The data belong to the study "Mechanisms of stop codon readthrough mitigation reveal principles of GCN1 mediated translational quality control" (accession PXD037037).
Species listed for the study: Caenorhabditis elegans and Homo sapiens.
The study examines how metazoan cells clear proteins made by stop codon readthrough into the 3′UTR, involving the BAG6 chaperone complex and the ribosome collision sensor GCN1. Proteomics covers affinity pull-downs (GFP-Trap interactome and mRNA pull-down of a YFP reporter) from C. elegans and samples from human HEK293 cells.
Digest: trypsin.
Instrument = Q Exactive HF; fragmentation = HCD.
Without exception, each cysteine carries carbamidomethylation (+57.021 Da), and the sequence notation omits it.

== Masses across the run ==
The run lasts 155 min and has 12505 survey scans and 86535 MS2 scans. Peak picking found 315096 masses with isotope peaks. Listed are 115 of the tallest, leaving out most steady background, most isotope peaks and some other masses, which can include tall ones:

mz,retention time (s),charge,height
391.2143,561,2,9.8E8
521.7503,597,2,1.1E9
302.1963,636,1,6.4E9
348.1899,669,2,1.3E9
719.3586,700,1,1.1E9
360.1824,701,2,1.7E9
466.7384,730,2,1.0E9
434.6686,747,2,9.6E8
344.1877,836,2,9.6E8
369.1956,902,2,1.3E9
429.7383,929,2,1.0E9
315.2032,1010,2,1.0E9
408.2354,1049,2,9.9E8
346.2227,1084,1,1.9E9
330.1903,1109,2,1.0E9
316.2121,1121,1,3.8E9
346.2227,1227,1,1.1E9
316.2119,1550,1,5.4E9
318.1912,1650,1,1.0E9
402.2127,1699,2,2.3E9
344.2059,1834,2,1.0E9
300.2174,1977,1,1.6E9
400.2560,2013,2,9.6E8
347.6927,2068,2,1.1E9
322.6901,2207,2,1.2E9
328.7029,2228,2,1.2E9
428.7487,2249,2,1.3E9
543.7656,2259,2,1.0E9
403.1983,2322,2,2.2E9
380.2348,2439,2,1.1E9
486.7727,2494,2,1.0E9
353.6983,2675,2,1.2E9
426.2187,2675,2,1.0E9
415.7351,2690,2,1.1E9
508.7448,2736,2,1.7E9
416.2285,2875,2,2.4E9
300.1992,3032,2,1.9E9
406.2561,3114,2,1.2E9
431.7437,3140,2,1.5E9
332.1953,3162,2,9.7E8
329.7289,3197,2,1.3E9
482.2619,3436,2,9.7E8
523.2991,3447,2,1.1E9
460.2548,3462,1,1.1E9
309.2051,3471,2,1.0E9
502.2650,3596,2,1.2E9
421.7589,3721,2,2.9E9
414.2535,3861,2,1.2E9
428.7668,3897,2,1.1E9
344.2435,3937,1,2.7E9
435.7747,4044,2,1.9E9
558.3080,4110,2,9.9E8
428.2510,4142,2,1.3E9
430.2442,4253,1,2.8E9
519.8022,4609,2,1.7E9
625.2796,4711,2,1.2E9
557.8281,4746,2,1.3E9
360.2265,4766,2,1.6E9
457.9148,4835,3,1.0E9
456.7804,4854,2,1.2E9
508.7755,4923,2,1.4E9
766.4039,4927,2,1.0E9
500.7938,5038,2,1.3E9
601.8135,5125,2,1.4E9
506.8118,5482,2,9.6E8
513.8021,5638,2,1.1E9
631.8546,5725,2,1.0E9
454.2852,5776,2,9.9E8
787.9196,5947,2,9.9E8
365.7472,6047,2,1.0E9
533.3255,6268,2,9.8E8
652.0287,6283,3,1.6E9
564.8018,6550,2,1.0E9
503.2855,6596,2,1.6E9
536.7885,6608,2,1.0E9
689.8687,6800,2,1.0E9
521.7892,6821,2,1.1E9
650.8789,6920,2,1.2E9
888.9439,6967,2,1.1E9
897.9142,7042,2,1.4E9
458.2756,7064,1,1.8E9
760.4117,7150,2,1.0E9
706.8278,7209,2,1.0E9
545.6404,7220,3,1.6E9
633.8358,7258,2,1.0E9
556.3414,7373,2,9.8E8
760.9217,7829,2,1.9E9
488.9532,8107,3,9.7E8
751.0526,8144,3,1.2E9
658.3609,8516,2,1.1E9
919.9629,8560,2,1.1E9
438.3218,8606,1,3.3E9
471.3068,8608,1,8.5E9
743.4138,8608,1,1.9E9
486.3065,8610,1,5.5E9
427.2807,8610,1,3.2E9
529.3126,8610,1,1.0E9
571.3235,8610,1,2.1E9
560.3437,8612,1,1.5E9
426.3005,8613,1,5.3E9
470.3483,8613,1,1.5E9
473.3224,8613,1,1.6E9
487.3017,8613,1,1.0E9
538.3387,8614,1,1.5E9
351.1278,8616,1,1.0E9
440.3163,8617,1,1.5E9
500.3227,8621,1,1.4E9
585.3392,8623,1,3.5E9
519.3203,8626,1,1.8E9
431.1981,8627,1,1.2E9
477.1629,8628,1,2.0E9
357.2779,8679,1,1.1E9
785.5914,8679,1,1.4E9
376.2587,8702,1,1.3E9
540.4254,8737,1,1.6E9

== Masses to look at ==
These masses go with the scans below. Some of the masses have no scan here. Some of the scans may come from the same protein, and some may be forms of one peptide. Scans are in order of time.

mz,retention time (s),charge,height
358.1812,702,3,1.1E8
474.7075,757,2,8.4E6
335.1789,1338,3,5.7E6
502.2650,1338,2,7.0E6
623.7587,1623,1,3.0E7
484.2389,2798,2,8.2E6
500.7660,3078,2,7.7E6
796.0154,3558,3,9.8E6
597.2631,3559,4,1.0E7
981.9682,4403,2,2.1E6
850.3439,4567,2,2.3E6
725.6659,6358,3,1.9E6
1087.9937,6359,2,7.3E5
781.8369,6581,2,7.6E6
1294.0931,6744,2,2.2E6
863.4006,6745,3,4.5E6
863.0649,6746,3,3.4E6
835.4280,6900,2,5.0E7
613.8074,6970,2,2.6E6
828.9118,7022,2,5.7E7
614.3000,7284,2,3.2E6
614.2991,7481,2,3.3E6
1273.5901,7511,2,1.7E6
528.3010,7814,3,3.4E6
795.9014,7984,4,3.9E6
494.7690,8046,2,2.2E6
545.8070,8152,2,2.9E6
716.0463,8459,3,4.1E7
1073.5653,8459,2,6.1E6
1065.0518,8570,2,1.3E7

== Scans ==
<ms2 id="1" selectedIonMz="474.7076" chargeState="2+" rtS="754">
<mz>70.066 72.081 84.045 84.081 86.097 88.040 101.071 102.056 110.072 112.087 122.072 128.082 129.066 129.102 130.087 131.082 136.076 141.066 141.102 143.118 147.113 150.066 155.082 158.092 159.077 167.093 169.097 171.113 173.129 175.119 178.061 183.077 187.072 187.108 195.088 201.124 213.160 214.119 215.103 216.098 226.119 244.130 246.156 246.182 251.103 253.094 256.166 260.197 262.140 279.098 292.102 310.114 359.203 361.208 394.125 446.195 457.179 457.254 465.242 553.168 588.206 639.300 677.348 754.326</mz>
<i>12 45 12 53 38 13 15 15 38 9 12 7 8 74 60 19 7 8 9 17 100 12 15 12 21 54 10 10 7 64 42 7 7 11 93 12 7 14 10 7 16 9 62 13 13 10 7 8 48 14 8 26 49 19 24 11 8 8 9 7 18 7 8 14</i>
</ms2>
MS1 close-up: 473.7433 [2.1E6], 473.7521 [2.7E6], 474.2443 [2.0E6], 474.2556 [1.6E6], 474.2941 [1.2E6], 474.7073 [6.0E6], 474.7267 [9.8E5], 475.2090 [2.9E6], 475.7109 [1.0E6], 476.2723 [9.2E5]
Marked peaks:
* 147.113 = y1 +K
* 262.140 = y2 +D
* 361.208 = y3 +V
* 639.300 = y5 +YD
* 754.326 = y6 +D
* 446.195 = y7^2 +H
* 195.088 = b2 +GH
* 310.114 = b3 +D
* 588.206 = b5 +YD
* 129.102 = y1-18
* 130.087 = y1-17
* 244.130 = y2-18
* 292.102 = b3-18
* 167.093 = a2
* 394.125 = internal DYD
* 72.081 = immonium V
* 84.081 = immonium K-17
* 88.040 = immonium D
* 110.072 = immonium H
* 136.076 = immonium Y
Best match: GHDYDVDK - 99%
From: Phosphatidylserine decarboxylase proenzyme, mitochondrial (psd-1, Q10949)

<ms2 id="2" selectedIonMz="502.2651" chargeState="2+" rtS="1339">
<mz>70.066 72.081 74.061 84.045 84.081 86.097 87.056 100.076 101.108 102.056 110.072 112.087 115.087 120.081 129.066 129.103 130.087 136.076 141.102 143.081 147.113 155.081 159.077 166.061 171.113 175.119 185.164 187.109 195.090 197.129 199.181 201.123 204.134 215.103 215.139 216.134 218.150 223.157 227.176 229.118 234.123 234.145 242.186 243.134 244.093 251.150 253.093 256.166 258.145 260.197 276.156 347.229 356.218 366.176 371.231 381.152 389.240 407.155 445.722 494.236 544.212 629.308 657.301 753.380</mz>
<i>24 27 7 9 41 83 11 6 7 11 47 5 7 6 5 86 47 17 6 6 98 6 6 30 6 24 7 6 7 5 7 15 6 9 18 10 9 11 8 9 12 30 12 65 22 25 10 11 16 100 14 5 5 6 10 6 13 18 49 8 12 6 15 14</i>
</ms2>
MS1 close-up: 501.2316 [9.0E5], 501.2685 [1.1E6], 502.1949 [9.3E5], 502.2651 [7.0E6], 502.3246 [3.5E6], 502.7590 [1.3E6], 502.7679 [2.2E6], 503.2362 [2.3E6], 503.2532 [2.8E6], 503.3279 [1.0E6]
Marked peaks:
* 147.113 = y1 +K
* 234.145 = y2 +S
* 347.229 = y3 +I
* 753.380 = y6 +DQY
* 445.722 = y7^2 +H
* 251.150 = b2 +IH
* 366.176 = b3 +D
* 494.236 = b4 +Q
* 657.301 = b5 +Y
* 129.103 = y1-18
* 130.087 = y1-17
* 216.134 = y2-18
* 223.157 = a2
* 629.308 = a5
* 381.152 = internal HDQ
* 407.155 = internal DQY
* 544.212 = internal HDQY
* 84.045 = immonium Q-17
* 84.081 = immonium K-17
* 86.097 = immonium L/I
* 101.108 = immonium K
* 110.072 = immonium H
* 136.076 = immonium Y
Best match: IHDQYISK - 99%
From: Succinate-semialdehyde dehydrogenase, mitochondrial (alh-7, O02266)

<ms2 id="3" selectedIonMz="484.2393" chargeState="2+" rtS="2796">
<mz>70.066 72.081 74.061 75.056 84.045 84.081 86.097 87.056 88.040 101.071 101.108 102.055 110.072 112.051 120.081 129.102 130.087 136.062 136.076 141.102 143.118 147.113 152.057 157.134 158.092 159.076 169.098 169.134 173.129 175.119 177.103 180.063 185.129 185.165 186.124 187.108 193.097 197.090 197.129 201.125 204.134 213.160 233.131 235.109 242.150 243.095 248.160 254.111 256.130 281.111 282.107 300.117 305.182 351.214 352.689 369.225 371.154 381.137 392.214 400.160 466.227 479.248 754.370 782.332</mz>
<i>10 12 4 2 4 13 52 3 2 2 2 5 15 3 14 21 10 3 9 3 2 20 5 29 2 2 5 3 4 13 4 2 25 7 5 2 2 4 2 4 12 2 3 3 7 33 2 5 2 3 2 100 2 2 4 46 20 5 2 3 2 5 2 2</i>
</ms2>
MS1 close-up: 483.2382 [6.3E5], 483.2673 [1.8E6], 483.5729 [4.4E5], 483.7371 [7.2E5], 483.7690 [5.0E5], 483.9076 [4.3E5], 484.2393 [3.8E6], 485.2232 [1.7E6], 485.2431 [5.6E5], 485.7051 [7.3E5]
Marked peaks:
* 147.113 = y1 +K
* 204.134 = y2 +G
* 305.182 = y3 +T
* 352.689 = y6^2 +HVY
* 400.160 = b3 +DFH
* 129.102 = y1-18
* 130.087 = y1-17
* 186.124 = y2-18
* 187.108 = y2-17
* 88.040 = a1
* 235.109 = a2
* 72.081 = immonium V
* 74.061 = immonium T
* 84.081 = immonium K-17
* 101.108 = immonium K
* 110.072 = immonium H
* 120.081 = immonium F
* 136.076 = immonium Y
Best match: DFHVYTGK picked at isotope +1 - 75%
From: ACid Phosphatase family (acp-5, Q19390), if the peptide is right

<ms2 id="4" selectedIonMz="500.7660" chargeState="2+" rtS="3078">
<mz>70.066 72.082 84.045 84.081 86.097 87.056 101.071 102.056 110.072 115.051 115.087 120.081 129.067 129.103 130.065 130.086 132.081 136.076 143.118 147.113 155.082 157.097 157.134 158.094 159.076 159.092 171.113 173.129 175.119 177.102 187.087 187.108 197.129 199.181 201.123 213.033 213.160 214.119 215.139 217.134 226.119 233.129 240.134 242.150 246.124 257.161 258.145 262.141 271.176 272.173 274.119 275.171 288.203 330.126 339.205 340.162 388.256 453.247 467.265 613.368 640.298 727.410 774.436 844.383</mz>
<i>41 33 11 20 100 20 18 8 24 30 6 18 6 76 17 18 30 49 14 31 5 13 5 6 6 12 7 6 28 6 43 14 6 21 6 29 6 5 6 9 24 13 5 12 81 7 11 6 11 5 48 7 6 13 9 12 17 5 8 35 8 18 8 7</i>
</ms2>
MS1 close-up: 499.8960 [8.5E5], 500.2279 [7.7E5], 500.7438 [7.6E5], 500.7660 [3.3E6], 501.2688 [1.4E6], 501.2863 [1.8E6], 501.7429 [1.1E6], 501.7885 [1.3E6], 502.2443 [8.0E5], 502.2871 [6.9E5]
Marked peaks:
* 147.113 = y1 +K
* 275.171 = y2 +Q
* 388.256 = y3 +L
* 613.368 = y5 +PQ
* 727.410 = y6 +N
* 274.119 = b2 +SW
* 129.103 = y1-18
* 130.086 = y1-17
* 257.161 = y2-18
* 258.145 = y2-17
* 246.124 = a2
* 339.205 = internal PQL
* 340.162 = internal NPQ
* 453.247 = internal NPQL
* 467.265 = internal PQLQ
* 70.066 = immonium P
* 84.045 = immonium Q-17
* 84.081 = immonium K-17
* 86.097 = immonium L/I
* 87.056 = immonium N
* 101.071 = immonium Q
* 159.092 = immonium W
Best match: SWNPQLQK - 99%
From: EGF-like domain-containing protein (kola-5, Q9XUF9)

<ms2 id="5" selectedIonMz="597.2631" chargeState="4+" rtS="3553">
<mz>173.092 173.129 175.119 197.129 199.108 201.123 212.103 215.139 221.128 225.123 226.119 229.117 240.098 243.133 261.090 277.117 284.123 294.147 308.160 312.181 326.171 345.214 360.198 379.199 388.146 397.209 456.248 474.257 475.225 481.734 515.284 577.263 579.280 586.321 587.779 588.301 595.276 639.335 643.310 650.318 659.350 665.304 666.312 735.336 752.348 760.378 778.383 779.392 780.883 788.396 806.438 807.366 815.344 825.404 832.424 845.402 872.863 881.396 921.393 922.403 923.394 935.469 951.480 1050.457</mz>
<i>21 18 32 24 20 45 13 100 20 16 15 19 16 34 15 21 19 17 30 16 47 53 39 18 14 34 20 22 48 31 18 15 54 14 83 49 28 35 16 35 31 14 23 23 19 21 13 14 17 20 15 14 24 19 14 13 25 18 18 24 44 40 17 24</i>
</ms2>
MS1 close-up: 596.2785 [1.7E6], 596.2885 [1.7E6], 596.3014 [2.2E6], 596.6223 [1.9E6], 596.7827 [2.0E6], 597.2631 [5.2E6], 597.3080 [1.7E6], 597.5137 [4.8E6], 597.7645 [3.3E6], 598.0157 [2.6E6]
Marked peaks:
* 345.214 = y3 +PTK
* 474.257 = y4 +E
* 752.348 = y6 +YD
* 881.396 = y7 +E
* 735.336 = y13^2
* 815.344 = y14^2 +C
* 872.863 = y15^2 +D
* 923.394 = y16^2 +T
* 284.123 = b3 +GPE
* 456.248 = y4-18
* 229.117 = y4-17^2
Best match: GPEGSLTDCSGHGHLEYDEPTK - 90%
From: EGF-like domain-containing protein (kola-5, Q9XUF9)

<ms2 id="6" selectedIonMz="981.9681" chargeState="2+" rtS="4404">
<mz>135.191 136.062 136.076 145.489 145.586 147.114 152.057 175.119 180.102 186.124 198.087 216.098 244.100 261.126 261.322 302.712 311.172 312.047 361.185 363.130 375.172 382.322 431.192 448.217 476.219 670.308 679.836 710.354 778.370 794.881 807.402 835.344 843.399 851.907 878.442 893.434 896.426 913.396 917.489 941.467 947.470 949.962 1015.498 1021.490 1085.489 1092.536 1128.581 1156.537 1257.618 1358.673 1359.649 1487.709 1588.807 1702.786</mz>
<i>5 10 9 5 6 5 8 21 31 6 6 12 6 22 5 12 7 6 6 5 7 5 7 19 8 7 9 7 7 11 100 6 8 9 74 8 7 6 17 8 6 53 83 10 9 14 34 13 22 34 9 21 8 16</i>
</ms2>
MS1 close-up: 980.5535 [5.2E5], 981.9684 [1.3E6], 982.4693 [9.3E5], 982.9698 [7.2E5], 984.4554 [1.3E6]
Marked peaks:
* 175.119 = y1 +R
* 361.185 = y3 +GE
* 448.217 = y4 +S
* 710.354 = y6 +YV
* 807.402 = y7 +P
* 878.442 = y8 +A
* 1015.498 = y9 +H
* 1128.581 = y10 +I
* 1257.618 = y11 +E
* 1358.673 = y12 +T
* 679.836 = y12^2
* 1487.709 = y13 +E
* 794.881 = y14^2 +T
* 1702.786 = y15 +N
* 851.907 = y15^2
* 261.126 = b2 +IM(ox)
* 375.172 = b3 +N
* 476.219 = b4 +T
* 835.344 = b7 +ETE
* 1085.489 = b9 +IH
* 1156.537 = b10 +A
* 431.192 = y4-17
* 843.399 = y15-17^2
* 311.172 = b3-64
* 1021.490 = b9-64
* 1092.536 = b10-64
* 949.962 = p-64^2
* 198.087 = internal NT-18
* 216.098 = internal NT
* 136.076 = immonium Y
Best match: IM(ox)NTETEIHAPYVSGER - 99%
From: Phosphatidylserine decarboxylase proenzyme, mitochondrial (psd-1, Q10949)

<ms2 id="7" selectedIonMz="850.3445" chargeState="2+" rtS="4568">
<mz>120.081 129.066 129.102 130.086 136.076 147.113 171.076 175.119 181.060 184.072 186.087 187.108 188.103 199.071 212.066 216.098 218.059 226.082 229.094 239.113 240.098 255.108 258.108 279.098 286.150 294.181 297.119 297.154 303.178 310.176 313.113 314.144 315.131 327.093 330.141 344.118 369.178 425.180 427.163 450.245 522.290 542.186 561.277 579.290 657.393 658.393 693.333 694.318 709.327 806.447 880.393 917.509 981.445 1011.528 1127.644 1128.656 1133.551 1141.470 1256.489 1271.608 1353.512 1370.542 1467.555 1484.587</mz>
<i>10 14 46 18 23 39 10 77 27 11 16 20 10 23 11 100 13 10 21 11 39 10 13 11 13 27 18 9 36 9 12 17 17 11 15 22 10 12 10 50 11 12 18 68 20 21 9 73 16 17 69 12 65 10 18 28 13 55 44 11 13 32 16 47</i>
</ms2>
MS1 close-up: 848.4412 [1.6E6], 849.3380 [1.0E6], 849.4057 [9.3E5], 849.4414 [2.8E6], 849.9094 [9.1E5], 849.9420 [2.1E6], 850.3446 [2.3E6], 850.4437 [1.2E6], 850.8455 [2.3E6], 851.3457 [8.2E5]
Marked peaks:
* 175.119 = y1 +R
* 303.178 = y2 +Q
* 450.245 = y3 +F
* 579.290 = y4 +E
* 694.318 = y5 +D
* 880.393 = y6 +W
* 981.445 = y7 +T
* 1141.470 = y8 +C
* 1256.489 = y9 +D
* 1370.542 = y10 +N
* 1484.587 = y11 +N
* 216.098 = b2 +SQ
* 330.141 = b3 +N
* 286.150 = y2-17
* 561.277 = y4-18
* 1353.512 = y10-17
* 1467.555 = y11-17
* 199.071 = b2-17
* 313.113 = b3-17
* 427.163 = b4-17
* 542.186 = b5-17
* 188.103 = a2
* 229.094 = internal NN
* 344.118 = internal NND
* 120.081 = immonium F
Best match: SQNNDCTWDEFQR - 99%
From: ACid Phosphatase family (acp-5, Q19390)

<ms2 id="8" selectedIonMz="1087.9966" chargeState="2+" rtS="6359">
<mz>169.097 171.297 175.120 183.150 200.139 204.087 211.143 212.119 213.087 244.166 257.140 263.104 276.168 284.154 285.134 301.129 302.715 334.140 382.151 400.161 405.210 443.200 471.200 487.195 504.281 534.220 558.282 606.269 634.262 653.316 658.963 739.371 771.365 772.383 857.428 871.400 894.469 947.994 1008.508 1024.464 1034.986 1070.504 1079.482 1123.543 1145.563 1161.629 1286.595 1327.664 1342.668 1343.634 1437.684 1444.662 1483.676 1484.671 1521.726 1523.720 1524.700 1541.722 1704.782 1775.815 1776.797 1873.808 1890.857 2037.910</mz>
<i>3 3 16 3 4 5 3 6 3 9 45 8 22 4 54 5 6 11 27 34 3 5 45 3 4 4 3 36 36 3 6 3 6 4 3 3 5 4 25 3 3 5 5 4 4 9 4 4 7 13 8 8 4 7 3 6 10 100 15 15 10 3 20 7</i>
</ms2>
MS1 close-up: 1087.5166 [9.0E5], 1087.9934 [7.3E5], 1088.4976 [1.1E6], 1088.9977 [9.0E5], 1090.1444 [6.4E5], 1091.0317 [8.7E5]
Marked peaks:
* 175.120 = y1 +R
* 276.168 = y2 +T
* 405.210 = y3 +E
* 504.281 = y4 +V
* 894.469 = y7 +YNL
* 1008.508 = y8 +N
* 1123.543 = y9 +D
* 1286.595 = y10 +Y
* 1343.634 = y11 +G
* 1444.662 = y12 +T
* 1541.722 = y13 +P
* 771.365 = y13^2
* 1704.782 = y14 +Y
* 1775.815 = y15 +A
* 1890.857 = y16 +D
* 2037.910 = y17 +F
* 285.134 = b2 +HF
* 400.161 = b3 +D
* 471.200 = b4 +A
* 634.262 = b5 +Y
* 1523.720 = y13-18
* 1524.700 = y13-17
* 1873.808 = y16-17
* 382.151 = b3-18
* 257.140 = a2
* 443.200 = a4
* 606.269 = a5
* 1079.482 = p-17^2
* 263.104 = internal FD
* 334.140 = internal FDA
* 534.220 = internal PTGYD
Best match: HFDAYPTGYDNYNLVETR - 99%
From: EGF-like domain-containing protein (kola-5, Q9XUF9)

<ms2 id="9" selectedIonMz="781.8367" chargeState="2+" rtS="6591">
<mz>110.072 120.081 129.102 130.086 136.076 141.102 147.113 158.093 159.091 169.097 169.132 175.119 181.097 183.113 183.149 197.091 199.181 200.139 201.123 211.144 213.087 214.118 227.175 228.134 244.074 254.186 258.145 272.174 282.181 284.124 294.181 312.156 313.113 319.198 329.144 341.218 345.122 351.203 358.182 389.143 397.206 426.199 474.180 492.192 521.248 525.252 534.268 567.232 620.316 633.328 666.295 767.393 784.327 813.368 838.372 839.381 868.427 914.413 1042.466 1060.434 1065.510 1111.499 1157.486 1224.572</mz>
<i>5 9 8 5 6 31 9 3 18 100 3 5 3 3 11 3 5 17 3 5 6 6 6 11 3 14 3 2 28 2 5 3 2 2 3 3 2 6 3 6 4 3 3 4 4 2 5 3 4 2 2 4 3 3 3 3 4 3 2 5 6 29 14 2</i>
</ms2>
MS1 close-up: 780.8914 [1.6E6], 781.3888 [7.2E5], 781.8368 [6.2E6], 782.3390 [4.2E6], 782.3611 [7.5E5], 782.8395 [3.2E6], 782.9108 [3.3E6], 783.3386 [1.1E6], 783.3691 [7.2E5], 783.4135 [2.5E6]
Marked peaks:
* 147.113 = y1 +K
* 784.327 = y6
* 1060.434 = y8 +FE
* 389.143 = b3 +SDW
* 129.102 = y1-18
* 130.086 = y1-17
* 258.145 = y2-18
* 120.081 = immonium F
* 136.076 = immonium Y
* 159.091 = immonium W
Best match: SDWIFECQGYEK picked at isotope +1 - 60%
From: ACid Phosphatase family (acp-5, Q19390), if the peptide is right

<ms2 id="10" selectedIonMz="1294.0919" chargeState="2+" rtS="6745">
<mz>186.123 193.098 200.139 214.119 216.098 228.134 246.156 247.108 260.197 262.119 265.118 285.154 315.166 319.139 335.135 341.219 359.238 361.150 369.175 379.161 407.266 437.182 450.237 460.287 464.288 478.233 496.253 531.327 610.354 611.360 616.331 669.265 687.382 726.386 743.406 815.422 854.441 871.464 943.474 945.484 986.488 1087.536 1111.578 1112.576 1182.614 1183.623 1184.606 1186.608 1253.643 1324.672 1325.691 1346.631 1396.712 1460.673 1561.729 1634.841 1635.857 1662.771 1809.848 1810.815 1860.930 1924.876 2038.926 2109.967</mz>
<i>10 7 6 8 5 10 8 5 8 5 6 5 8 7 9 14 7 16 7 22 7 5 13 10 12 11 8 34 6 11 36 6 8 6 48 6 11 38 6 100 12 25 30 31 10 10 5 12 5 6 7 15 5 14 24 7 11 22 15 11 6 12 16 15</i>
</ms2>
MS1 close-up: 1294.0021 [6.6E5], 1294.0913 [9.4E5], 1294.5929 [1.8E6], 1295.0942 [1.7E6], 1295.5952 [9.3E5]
Marked peaks:
* 246.156 = y2 +AR
* 359.238 = y3 +L
* 460.287 = y4 +T
* 531.327 = y5 +A
* 743.406 = y7 +PD
* 871.464 = y8 +Q
* 986.488 = y9 +D
* 1087.536 = y10 +T
* 1186.608 = y11 +V
* 1346.631 = y12 +C
* 1460.673 = y13 +N
* 1561.729 = y14 +T
* 1662.771 = y15 +T
* 1809.848 = y16 +F
* 1924.876 = y17 +D
* 2038.926 = y18 +N
* 2109.967 = y19 +A
* 265.118 = b2 +YT
* 379.161 = b3 +N
* 478.233 = b4 +V
* 726.386 = y7-17
* 854.441 = y8-17
* 247.108 = b2-18
* 361.150 = b3-18
* 450.237 = a4
* 186.123 = internal NV-28
* 214.119 = internal NV
* 216.098 = internal TN
* 285.154 = internal NVA
* 315.166 = internal TNV
Best match: YTNVANDFTTNCVTDQPDATLAR - 99%
From: EGF-like domain-containing protein (kola-5, Q9XUF9)

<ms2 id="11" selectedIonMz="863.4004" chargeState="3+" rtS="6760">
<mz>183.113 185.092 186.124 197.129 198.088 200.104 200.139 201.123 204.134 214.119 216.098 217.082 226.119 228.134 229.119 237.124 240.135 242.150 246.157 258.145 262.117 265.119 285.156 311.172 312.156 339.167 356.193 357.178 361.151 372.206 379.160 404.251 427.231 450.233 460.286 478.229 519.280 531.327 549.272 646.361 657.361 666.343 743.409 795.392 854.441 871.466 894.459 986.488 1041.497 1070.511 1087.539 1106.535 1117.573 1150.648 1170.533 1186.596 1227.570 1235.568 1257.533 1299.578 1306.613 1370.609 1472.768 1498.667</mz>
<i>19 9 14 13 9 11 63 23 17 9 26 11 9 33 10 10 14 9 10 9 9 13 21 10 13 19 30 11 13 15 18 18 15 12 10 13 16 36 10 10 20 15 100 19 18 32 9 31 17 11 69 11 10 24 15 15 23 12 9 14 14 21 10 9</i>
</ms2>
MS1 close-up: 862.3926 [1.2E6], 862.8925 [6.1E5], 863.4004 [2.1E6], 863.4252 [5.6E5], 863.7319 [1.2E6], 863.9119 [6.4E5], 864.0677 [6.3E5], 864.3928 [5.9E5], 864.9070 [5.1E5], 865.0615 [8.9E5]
Marked peaks:
* 246.157 = y2 +AR
* 460.286 = y4 +TL
* 531.327 = y5 +A
* 646.361 = y6 +D
* 743.409 = y7 +P
* 372.206 = y7^2
* 871.466 = y8 +Q
* 986.488 = y9 +D
* 1087.539 = y10 +T
* 1186.596 = y11 +V
* 265.119 = b2 +YT
* 379.160 = b3 +N
* 478.229 = b4 +V
* 549.272 = b5 +A
* 854.441 = y8-17
* 427.231 = y8-18^2
* 1070.511 = y10-17
* 361.151 = b3-18
* 237.124 = a2
* 450.233 = a4
* 285.156 = internal NVA
Best match: YTNVANDFTTNCVTDQPDATLAR picked at isotope +1 - 98%
From: EGF-like domain-containing protein (kola-5, Q9XUF9)

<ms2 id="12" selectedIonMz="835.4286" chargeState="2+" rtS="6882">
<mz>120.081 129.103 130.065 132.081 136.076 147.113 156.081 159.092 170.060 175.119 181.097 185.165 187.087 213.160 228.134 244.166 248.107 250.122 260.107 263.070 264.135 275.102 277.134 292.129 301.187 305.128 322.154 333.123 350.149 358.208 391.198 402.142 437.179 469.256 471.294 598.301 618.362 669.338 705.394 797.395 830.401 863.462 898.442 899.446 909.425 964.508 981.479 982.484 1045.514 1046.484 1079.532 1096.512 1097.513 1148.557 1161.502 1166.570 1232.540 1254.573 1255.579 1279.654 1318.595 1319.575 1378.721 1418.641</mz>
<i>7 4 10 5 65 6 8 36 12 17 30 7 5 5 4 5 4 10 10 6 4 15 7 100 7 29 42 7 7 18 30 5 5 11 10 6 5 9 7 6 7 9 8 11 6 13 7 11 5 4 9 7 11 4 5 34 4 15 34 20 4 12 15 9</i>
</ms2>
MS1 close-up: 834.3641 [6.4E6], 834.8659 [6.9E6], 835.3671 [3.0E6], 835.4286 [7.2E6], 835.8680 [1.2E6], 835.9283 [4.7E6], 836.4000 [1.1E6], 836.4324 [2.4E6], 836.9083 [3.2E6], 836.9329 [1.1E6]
Marked peaks:
* 147.113 = y1 +K
* 244.166 = y2 +P
* 301.187 = y3 +G
* 358.208 = y4 +G
* 471.294 = y5 +L
* 618.362 = y6 +F
* 705.394 = y7 +S
* 863.462 = y9 +GT
* 964.508 = y10 +T
* 1079.532 = y11 +D
* 1166.570 = y12 +S
* 1279.654 = y13 +I
* 1378.721 = y14 +V
* 292.129 = b2 +YQ
* 391.198 = b3 +V
* 129.103 = y1-18
* 1148.557 = y12-18
* 275.102 = b2-17
* 264.135 = a2
* 185.165 = internal VI-28
* 213.160 = internal VI
* 228.134 = internal QV
* 120.081 = immonium F
* 136.076 = immonium Y
Best match: YQVISDTGTSFLGGPK - 99%
From: Peptidase A1 domain-containing protein (asp-5, O01532)
Probable co-eluting peptide: WYSADM(ox)TQAEFFR/2 at m/z 834.36, with y1 175.119, b2 350.149, b3 437.179, y3 469.256, y4 598.301, y5 669.338, y6 797.395, y7 898.442

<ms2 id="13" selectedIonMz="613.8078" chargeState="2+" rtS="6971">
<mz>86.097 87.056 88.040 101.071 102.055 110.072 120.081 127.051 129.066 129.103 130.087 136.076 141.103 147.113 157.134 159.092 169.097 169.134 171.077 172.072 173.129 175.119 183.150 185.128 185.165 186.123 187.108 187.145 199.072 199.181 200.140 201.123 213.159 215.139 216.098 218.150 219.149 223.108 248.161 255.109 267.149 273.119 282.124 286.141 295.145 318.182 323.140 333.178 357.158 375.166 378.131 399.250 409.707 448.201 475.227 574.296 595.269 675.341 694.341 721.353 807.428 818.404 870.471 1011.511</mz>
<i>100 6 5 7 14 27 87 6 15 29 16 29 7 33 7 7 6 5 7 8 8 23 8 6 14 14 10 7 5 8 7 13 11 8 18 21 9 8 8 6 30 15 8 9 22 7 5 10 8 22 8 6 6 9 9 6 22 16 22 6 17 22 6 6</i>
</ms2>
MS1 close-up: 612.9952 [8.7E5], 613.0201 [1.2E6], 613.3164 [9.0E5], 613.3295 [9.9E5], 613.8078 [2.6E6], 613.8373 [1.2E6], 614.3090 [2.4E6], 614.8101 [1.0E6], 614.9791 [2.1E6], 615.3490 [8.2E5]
Marked peaks:
* 147.113 = y1 +K
* 218.150 = y2 +A
* 333.178 = y3 +D
* 448.201 = y4 +D
* 595.269 = y5 +F
* 694.341 = y6 +V
* 807.428 = y7 +L
* 1011.511 = y9 +GF
* 216.098 = b2 +TN
* 273.119 = b3 +G
* 129.103 = y1-18
* 130.087 = y1-17
* 200.140 = y2-18
* 201.123 = y2-17
* 199.072 = b2-17
* 255.109 = b3-18
* 172.072 = internal NG
* 185.165 = internal LV-28
* 213.159 = internal LV
* 318.182 = internal GFL
* 378.131 = internal FDD
* 86.097 = immonium L/I
* 87.056 = immonium N
* 88.040 = immonium D
* 120.081 = immonium F
Best match: TNGFLVFDDAK - 99%
From: EGF-like domain-containing protein (kola-5, Q9XUF9)

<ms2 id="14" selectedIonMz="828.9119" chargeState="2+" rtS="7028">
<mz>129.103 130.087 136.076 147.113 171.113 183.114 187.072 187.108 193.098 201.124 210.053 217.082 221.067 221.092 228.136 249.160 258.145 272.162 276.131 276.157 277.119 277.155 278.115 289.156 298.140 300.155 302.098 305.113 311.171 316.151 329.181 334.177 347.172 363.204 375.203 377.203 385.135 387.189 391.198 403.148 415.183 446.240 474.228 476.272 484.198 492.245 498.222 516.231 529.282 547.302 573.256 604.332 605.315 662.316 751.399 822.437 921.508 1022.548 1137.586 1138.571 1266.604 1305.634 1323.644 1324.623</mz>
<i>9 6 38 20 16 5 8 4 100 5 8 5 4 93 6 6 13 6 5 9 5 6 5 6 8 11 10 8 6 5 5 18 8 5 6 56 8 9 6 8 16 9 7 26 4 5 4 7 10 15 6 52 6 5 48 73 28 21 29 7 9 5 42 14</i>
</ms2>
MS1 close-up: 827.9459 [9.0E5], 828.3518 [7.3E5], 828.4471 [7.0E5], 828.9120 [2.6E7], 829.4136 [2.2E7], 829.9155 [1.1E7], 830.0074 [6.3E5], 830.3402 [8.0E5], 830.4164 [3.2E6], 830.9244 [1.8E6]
Marked peaks:
* 147.113 = y1 +K
* 276.157 = y2 +E
* 377.203 = y3 +T
* 476.272 = y4 +V
* 604.332 = y6 +GA
* 751.399 = y7 +F
* 822.437 = y8 +A
* 921.508 = y9 +V
* 1022.548 = y10 +T
* 1137.586 = y11 +D
* 1323.644 = y13 +GE
* 221.092 = b2 +GY
* 334.177 = b3 +L
* 391.198 = b4 +G
* 129.103 = y1-18
* 130.087 = y1-17
* 258.145 = y2-18
* 1305.634 = y13-18
* 193.098 = a2
* 363.204 = a4
* 171.113 = internal LG
* 183.114 = internal TV-18
* 187.072 = internal GE
* 201.124 = internal TV
* 217.082 = internal DT
* 228.136 = internal GAV
* 249.160 = internal YL-28
* 272.162 = internal TVA
* 277.155 = internal YL
* 298.140 = internal DTV-18
* 300.155 = internal LGE
* 302.098 = internal GED
* 316.151 = internal DTV
* 329.181 = internal GAVT
* 347.172 = internal AFGA
* 375.203 = internal VAFG
* 387.189 = internal DTVA
* 403.148 = internal GEDT
* 415.183 = internal LGED
* 136.076 = immonium Y
Best match: GYLGEDTVAFGAVTEK - 99%
From: Peptidase A1 domain-containing protein (asp-5, O01532)

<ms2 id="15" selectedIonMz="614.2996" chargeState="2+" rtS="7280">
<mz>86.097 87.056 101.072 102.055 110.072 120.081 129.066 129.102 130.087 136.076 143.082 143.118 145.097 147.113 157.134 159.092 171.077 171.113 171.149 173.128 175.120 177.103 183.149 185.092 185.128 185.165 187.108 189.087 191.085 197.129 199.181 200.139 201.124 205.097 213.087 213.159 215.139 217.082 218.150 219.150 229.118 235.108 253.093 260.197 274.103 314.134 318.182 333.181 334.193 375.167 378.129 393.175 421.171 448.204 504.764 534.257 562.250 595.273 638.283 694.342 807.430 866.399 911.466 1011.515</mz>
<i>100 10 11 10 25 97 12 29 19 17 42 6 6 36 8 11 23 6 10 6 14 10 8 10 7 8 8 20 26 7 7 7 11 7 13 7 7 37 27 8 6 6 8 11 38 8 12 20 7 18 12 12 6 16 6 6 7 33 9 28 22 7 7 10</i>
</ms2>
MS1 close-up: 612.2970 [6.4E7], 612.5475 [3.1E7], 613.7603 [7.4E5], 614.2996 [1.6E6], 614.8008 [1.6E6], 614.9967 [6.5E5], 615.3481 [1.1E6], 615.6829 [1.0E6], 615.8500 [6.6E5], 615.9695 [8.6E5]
Compared with scan 13, this peptide measures about 0.98 Da heavier. Shared peaks include scan 13's y1, y2, y4, y5, y6, y7 and y9. Moved by the same mass: that scan's b2 to 217.082, b3 to 274.103.
Marked peaks:
* 147.113 = y1 +K
* 218.150 = y2 +A
* 448.204 = y4 +DD
* 595.273 = y5 +F
* 694.342 = y6 +V
* 807.430 = y7 +L
* 1011.515 = y9 +GF
* 217.082 = b2 +TN(deam)
* 274.103 = b3 +G
* 421.171 = b4 +F
* 534.257 = b5 +L
* 129.102 = y1-18
* 130.087 = y1-17
* 200.139 = y2-18
* 201.124 = y2-17
* 189.087 = a2
* 393.175 = a4
* 177.103 = internal GF-28
* 185.165 = internal LV-28
* 205.097 = internal GF
* 213.159 = internal LV
* 318.182 = internal GFL
* 378.129 = internal FDD
* 86.097 = immonium L/I
* 120.081 = immonium F
Best match: TN(deam)GFLVFDDAK - 98%
From: EGF-like domain-containing protein (kola-5, Q9XUF9)

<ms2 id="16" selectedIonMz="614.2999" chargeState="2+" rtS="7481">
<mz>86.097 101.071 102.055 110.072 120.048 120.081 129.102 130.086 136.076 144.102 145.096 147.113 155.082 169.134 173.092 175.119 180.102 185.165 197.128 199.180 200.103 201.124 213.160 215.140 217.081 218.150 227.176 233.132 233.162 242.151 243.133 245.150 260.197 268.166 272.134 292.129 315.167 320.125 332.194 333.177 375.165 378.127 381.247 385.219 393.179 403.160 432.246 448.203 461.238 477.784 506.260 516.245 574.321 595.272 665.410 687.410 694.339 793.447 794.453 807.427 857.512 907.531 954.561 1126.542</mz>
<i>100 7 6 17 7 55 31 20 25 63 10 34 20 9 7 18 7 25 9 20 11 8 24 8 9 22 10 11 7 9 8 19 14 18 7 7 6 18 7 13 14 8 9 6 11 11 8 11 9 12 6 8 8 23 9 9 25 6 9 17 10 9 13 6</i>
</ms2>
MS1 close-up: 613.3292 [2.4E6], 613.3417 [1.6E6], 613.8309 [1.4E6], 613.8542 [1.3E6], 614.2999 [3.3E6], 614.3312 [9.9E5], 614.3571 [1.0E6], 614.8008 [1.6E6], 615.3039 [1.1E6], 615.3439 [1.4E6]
The same precursor as scan 15, but 3 min later. The peaks in common include that scan's b2, y1, y2, y4, y5, y6 and y7.
Marked peaks:
* 147.113 = y1 +K
* 218.150 = y2 +A
* 333.177 = y3 +D
* 448.203 = y4 +D
* 595.272 = y5 +F
* 694.339 = y6 +V
* 807.427 = y7 +L
* 506.260 = y9^2 +GF
* 1126.542 = y10 +N(deam)
* 217.081 = b2 +TN(deam)
* 129.102 = y1-18
* 130.086 = y1-17
* 201.124 = y2-17
* 315.167 = y3-18
* 403.160 = b4-18
* 516.245 = b5-18
* 320.125 = internal N(deam)GF
* 378.127 = internal FDD
* 86.097 = immonium L/I
* 120.081 = immonium F
Best match: TN(deam)GFLVFDDAK - 99%
From: EGF-like domain-containing protein (kola-5, Q9XUF9)

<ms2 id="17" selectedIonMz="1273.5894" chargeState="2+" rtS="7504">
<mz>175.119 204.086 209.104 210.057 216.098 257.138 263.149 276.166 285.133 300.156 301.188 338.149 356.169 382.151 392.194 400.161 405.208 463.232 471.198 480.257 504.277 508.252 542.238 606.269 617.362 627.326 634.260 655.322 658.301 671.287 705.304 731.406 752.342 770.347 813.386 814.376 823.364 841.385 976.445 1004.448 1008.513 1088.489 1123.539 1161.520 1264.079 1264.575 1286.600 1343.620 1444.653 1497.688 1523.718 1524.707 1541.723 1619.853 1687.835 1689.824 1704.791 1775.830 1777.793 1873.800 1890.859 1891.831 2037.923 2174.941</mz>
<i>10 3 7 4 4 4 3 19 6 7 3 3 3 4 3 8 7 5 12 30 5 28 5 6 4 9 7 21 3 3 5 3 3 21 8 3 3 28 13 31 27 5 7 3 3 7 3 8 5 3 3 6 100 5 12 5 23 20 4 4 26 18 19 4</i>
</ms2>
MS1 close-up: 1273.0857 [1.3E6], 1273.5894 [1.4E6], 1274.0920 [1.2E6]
Marked peaks:
* 175.119 = y1 +R
* 276.166 = y2 +T
* 405.208 = y3 +E
* 504.277 = y4 +V
* 617.362 = y5 +L
* 731.406 = y6 +N
* 1008.513 = y8 +NY
* 1123.539 = y9 +D
* 1286.600 = y10 +Y
* 1343.620 = y11 +G
* 1541.723 = y13 +PT
* 1704.791 = y14 +Y
* 1775.830 = y15 +A
* 1890.859 = y16 +D
* 2037.923 = y17 +F
* 300.156 = b3 +GLE
* 508.252 = b5 +AH
* 655.322 = b6 +F
* 770.347 = b7 +D
* 841.385 = b8 +A
* 1004.448 = b9 +Y
* 1523.718 = y13-18
* 1524.707 = y13-17
* 752.342 = b7-18
* 480.257 = a5
* 627.326 = a6
* 813.386 = a8
* 1264.079 = p-18^2
* 1264.575 = p-17^2
* 209.104 = internal AH
* 257.138 = internal HF-28
* 285.133 = internal HF
* 400.161 = internal HFD
* 471.198 = internal AHFD
Best match: GLEAHFDAYPTGYDNYNLVETR picked at isotope +1 - 99%
From: EGF-like domain-containing protein (kola-5, Q9XUF9)

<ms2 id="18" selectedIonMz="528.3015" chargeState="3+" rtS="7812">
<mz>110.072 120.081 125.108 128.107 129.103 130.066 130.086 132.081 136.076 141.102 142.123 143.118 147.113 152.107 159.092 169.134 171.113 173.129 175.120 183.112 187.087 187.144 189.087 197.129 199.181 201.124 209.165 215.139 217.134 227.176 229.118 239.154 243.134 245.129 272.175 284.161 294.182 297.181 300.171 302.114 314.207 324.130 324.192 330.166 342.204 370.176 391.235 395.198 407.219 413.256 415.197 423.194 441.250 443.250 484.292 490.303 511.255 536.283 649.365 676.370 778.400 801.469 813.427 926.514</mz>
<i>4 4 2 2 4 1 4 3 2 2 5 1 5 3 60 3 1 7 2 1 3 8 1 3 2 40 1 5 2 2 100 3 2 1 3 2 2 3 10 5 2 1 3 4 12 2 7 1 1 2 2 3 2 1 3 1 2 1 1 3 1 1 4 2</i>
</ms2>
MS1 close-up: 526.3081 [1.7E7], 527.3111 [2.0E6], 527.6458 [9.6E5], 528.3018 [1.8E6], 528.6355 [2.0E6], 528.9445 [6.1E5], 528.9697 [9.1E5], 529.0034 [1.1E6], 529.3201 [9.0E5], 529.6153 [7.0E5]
Marked peaks:
* 147.113 = y1 +K
* 294.182 = y2 +F
* 391.235 = y3 +P
* 490.303 = y4 +V
* 676.370 = y6 +GE
* 813.427 = y7 +H
* 407.219 = y7^2
* 926.514 = y8 +L
* 215.139 = b2 +LT
* 129.103 = y1-18
* 130.086 = y1-17
* 197.129 = b2-18
* 284.161 = b3-18
* 187.144 = a2
* 110.072 = immonium H
* 120.081 = immonium F
Best match: LTSIELLHGEVPFK - 90%
From: Methylthioribose-1-phosphate isomerase (C01G10.9, Q93169)

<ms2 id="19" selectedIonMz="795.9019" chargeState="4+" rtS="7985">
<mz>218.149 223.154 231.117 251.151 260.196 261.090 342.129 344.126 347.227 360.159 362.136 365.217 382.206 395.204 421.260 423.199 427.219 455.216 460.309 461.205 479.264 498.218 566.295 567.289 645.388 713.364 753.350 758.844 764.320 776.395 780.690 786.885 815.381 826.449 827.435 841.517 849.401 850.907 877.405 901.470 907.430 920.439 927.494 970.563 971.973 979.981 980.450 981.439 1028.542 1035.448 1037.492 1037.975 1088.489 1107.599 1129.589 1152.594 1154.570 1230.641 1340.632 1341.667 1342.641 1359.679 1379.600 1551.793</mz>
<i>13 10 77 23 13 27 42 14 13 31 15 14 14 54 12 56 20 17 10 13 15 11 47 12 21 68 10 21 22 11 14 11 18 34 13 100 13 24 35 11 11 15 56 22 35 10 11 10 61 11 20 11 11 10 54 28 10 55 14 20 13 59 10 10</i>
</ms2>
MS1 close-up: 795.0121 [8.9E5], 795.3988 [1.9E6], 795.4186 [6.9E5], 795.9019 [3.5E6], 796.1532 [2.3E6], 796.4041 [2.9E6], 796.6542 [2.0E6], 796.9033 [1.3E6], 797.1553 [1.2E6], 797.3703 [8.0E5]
Marked peaks:
* 260.196 = y2 +IK
* 347.227 = y3 +S
* 460.309 = y4 +L
* 645.388 = y6 +GQ
* 841.517 = y8 +PV
* 421.260 = y8^2
* 970.563 = y9 +E
* 1107.599 = y10 +H
* 1551.793 = y14
* 901.470 = y16^2 +HI
* 1152.594 = y21^2
* 423.199 = b4
* 764.320 = b7 +PED
* 877.405 = b8 +I
* 1088.489 = b10 +PN
* 1379.600 = b13 +YGA
* 758.844 = b14^2 +H
* 815.381 = b15^2 +I
* 850.907 = b16^2 +A
* 907.430 = b17^2 +I
* 971.973 = b18^2 +E
* 1037.492 = b19^2 +M
* 780.690 = b21^3 +HE
* 395.204 = a4
* 849.401 = a8
* 342.129 = internal PED
* 382.206 = internal PVGQ
Best match: LDGHPEDIPNYGAHIAIEMHEPVGQLSIK - 99%
From: ACid Phosphatase family (acp-5, Q19390)

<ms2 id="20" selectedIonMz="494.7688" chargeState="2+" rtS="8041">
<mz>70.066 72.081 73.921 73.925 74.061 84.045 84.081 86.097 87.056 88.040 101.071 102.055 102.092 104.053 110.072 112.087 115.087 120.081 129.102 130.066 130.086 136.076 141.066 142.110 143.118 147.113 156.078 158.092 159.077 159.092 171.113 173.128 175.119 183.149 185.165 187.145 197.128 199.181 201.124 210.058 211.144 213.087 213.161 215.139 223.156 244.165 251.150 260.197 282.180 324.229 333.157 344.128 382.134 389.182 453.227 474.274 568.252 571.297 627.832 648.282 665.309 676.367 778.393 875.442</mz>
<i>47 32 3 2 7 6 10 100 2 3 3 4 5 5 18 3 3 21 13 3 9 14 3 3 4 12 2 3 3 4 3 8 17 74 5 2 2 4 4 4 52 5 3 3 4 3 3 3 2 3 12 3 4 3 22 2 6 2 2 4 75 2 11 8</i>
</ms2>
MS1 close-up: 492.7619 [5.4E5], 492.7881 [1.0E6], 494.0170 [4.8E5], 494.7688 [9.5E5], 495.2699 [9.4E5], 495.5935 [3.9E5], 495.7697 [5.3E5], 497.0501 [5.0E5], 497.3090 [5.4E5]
Marked peaks:
* 175.119 = y1 +R
* 453.227 = y3 +MF
* 568.252 = y4 +D
* 665.309 = y5 +P
* 333.157 = y5^2
* 778.393 = y6 +I
* 875.442 = y7 +P
* 211.144 = b2 +LP
* 324.229 = b3 +I
* 158.092 = y1-17
* 648.282 = y5-17
* 183.149 = a2
* 213.087 = internal PD
* 344.128 = internal PDM
* 70.066 = immonium P
* 86.097 = immonium L/I
* 88.040 = immonium D
* 104.053 = immonium M
* 112.087 = immonium R-17
* 120.081 = immonium F
Best match: LPIPDMFR - 99%
From: WW domain-containing protein (wac-1.1, A0A5S9MND1)

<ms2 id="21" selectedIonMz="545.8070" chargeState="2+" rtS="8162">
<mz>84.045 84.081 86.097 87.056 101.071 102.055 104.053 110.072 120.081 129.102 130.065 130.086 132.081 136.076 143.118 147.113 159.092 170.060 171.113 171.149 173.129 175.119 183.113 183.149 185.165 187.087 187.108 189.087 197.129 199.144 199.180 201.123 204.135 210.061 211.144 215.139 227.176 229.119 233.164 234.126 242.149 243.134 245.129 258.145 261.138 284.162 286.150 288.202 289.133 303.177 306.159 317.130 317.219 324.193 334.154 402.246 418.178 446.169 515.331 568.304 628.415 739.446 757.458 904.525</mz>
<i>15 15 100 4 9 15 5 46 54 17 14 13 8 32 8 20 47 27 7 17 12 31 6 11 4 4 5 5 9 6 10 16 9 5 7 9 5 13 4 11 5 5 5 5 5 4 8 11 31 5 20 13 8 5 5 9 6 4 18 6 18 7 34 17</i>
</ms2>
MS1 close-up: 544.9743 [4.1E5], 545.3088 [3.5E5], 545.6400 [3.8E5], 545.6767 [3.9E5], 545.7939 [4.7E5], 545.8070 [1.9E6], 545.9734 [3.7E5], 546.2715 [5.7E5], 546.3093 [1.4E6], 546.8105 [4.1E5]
Marked peaks:
* 175.119 = y1 +R
* 303.177 = y2 +Q
* 402.246 = y3 +V
* 515.331 = y4 +L
* 628.415 = y5 +I
* 757.458 = y6 +E
* 904.525 = y7 +F
* 334.154 = b2 +WF
* 286.150 = y2-17
* 739.446 = y6-18
* 306.159 = a2
* 199.180 = internal IL-28
* 215.139 = internal EI-28
* 227.176 = internal IL
* 243.134 = internal EI
* 84.045 = immonium E-18
* 86.097 = immonium L/I
* 101.071 = immonium Q
* 102.055 = immonium E
* 120.081 = immonium F
* 159.092 = immonium W
Best match: WFEILVQR - 99%
From: Succinate-semialdehyde dehydrogenase, mitochondrial (alh-7, O02266)

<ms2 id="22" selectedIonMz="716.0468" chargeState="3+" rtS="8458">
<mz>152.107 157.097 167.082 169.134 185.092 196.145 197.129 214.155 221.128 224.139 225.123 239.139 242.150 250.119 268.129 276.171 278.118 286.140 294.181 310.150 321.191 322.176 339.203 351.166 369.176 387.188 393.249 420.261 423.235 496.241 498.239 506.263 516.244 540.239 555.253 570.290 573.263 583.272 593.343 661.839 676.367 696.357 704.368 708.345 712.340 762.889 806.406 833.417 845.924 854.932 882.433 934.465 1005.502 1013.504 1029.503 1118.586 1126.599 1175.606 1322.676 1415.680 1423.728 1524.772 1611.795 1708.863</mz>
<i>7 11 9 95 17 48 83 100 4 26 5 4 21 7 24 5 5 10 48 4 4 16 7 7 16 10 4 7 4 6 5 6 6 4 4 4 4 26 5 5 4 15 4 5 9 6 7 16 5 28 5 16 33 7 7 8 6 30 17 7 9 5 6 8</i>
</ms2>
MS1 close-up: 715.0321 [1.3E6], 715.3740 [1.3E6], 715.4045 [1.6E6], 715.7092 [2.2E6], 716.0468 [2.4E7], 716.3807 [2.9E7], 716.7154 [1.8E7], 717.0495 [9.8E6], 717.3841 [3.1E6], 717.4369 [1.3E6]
Marked peaks:
* 294.181 = y2 +FK
* 496.241 = y4 +SD
* 583.272 = y5 +S
* 696.357 = y6 +I
* 833.417 = y7 +H
* 934.465 = y8 +T
* 1005.502 = y9 +A
* 1118.586 = y10 +I
* 1175.606 = y11 +G
* 1322.676 = y12 +F
* 661.839 = y12^2
* 1423.728 = y13 +T
* 1524.772 = y14 +T
* 762.889 = y14^2
* 1611.795 = y15 +S
* 806.406 = y15^2
* 1708.863 = y16 +P
* 854.932 = y16^2
* 242.150 = b2 +QL
* 339.203 = b3 +P
* 276.171 = y2-18
* 845.924 = y16-18^2
* 224.139 = b2-18
* 225.123 = b2-17
* 321.191 = b3-18
* 322.176 = b3-17
* 420.261 = b4-18
* 214.155 = a2
* 157.097 = internal PS-28
* 167.082 = internal PS-18
* 169.134 = internal PV-28
* 185.092 = internal PS
* 197.129 = internal PV
* 268.129 = internal PST-18
* 286.140 = internal PST
* 310.150 = internal ATH
* 387.188 = internal PSTT
* 423.235 = internal IATH
Best match: QLPVPSTTFGIATHISSDFK - 99%
From: Peptidase A1 domain-containing protein (asp-5, O01532)

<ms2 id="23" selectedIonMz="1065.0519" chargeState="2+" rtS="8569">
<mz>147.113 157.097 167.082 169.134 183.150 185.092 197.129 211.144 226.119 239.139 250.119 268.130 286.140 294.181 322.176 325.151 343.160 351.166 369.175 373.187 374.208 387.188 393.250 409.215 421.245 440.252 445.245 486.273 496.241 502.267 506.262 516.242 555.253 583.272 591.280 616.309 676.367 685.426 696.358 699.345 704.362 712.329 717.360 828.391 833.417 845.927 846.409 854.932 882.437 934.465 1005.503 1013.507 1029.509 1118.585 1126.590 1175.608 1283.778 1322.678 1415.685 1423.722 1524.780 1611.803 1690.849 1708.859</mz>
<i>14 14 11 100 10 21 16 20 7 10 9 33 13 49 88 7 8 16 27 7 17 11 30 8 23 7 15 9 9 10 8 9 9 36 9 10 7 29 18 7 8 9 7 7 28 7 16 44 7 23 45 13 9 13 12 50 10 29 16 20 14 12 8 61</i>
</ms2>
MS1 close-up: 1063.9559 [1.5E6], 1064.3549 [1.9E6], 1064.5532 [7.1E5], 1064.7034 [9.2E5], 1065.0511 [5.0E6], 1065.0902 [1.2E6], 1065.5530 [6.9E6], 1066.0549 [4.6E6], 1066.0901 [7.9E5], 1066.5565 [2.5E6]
Compared with scan 22, this peptide measures about 17.03 Da lighter. The peaks in common include scan 22's y10, y11, y12, y13, y14, y15, y16 and y16^2. Moved by the same mass: that scan's b3 to 322.176.
Marked peaks:
* 147.113 = y1 +K
* 294.181 = y2 +F
* 496.241 = y4 +SD
* 583.272 = y5 +S
* 696.358 = y6 +I
* 833.417 = y7 +H
* 934.465 = y8 +T
* 1005.503 = y9 +A
* 1118.585 = y10 +I
* 1175.608 = y11 +G
* 1322.678 = y12 +F
* 1423.722 = y13 +T
* 1524.780 = y14 +T
* 1611.803 = y15 +S
* 1708.859 = y16 +P
* 854.932 = y16^2
* 322.176 = b3 +(pyro)-QLP
* 421.245 = b4 +V
* 1690.849 = y16-18
* 845.927 = y16-18^2
* 197.129 = a2
* 393.250 = a4
* 157.097 = internal PS-28
* 167.082 = internal PS-18
* 183.150 = internal LP-28
* 185.092 = internal PS
* 211.144 = internal LP
* 268.130 = internal PST-18
* 286.140 = internal PST
* 387.188 = internal PSTT
* 591.280 = internal PSTTFG
Best match: (pyro)-QLPVPSTTFGIATHISSDFK - 99%
From: Peptidase A1 domain-containing protein (asp-5, O01532)

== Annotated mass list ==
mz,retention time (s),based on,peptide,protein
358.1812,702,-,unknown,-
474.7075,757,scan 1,GHDYDVDK,psd-1
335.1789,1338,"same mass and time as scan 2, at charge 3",IHDQYISK,alh-7
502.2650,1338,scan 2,IHDQYISK,alh-7
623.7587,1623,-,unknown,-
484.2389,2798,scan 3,DFHVYTGK picked at isotope +1 (uncertain),"acp-5, if the peptide is right"
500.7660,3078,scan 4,SWNPQLQK,kola-5
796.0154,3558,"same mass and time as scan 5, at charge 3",GPEGSLTDCSGHGHLEYDEPTK,kola-5
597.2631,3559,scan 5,GPEGSLTDCSGHGHLEYDEPTK,kola-5
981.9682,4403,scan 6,IM(ox)NTETEIHAPYVSGER,psd-1
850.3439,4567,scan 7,SQNNDCTWDEFQR,acp-5
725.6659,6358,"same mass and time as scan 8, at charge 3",HFDAYPTGYDNYNLVETR,kola-5
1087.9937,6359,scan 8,HFDAYPTGYDNYNLVETR,kola-5
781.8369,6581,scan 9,SDWIFECQGYEK picked at isotope +1 (uncertain),"acp-5, if the peptide is right"
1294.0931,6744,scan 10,YTNVANDFTTNCVTDQPDATLAR,kola-5
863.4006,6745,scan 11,YTNVANDFTTNCVTDQPDATLAR picked at isotope +1,kola-5
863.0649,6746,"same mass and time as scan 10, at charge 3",YTNVANDFTTNCVTDQPDATLAR,kola-5
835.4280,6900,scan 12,YQVISDTGTSFLGGPK,asp-5
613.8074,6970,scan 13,TNGFLVFDDAK,kola-5
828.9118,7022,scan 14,GYLGEDTVAFGAVTEK,asp-5
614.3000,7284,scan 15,TN(deam)GFLVFDDAK,kola-5
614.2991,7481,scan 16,TN(deam)GFLVFDDAK,kola-5
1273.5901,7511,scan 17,GLEAHFDAYPTGYDNYNLVETR picked at isotope +1,kola-5
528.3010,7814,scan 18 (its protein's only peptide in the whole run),LTSIELLHGEVPFK,C01G10.9 (rests on one peptide)
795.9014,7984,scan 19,LDGHPEDIPNYGAHIAIEMHEPVGQLSIK,acp-5
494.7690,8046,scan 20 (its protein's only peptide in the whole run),LPIPDMFR,wac-1.1 (rests on one peptide)
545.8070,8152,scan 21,WFEILVQR,alh-7
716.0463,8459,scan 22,QLPVPSTTFGIATHISSDFK,asp-5
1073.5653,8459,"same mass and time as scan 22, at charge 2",QLPVPSTTFGIATHISSDFK,asp-5
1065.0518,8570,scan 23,(pyro)-QLPVPSTTFGIATHISSDFK,asp-5

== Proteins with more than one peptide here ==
- Scans 1 and 6: 2 peptides of Phosphatidylserine decarboxylase proenzyme, mitochondrial (psd-1, Q10949). These scans cover residues 200-207 and 320-336 of its 377 residues.
- Scans 2 and 21: 2 peptides of Succinate-semialdehyde dehydrogenase, mitochondrial (alh-7, O02266). These scans cover residues 87-94 and 312-319 of its 493 residues.
- Scans 4, 5, 8, 10, 11, 13, 15, 16 and 17: 6 peptides of EGF-like domain-containing protein (kola-5, Q9XUF9). These scans cover residues 107-128, 432-439, 652-674, 1068-1089 and 1135-1145 of its 1566 residues.
- Scans 7 and 19: 2 peptides of ACid Phosphatase family (acp-5, Q19390). These scans cover residues 284-312 and 334-346 of its 416 residues. Scans 3 and 9 may belong here too.
- Scans 12, 14, 22 and 23: 3 peptides of Peptidase A1 domain-containing protein (asp-5, O01532). These scans cover residues 140-175 and 274-289 of its 393 residues.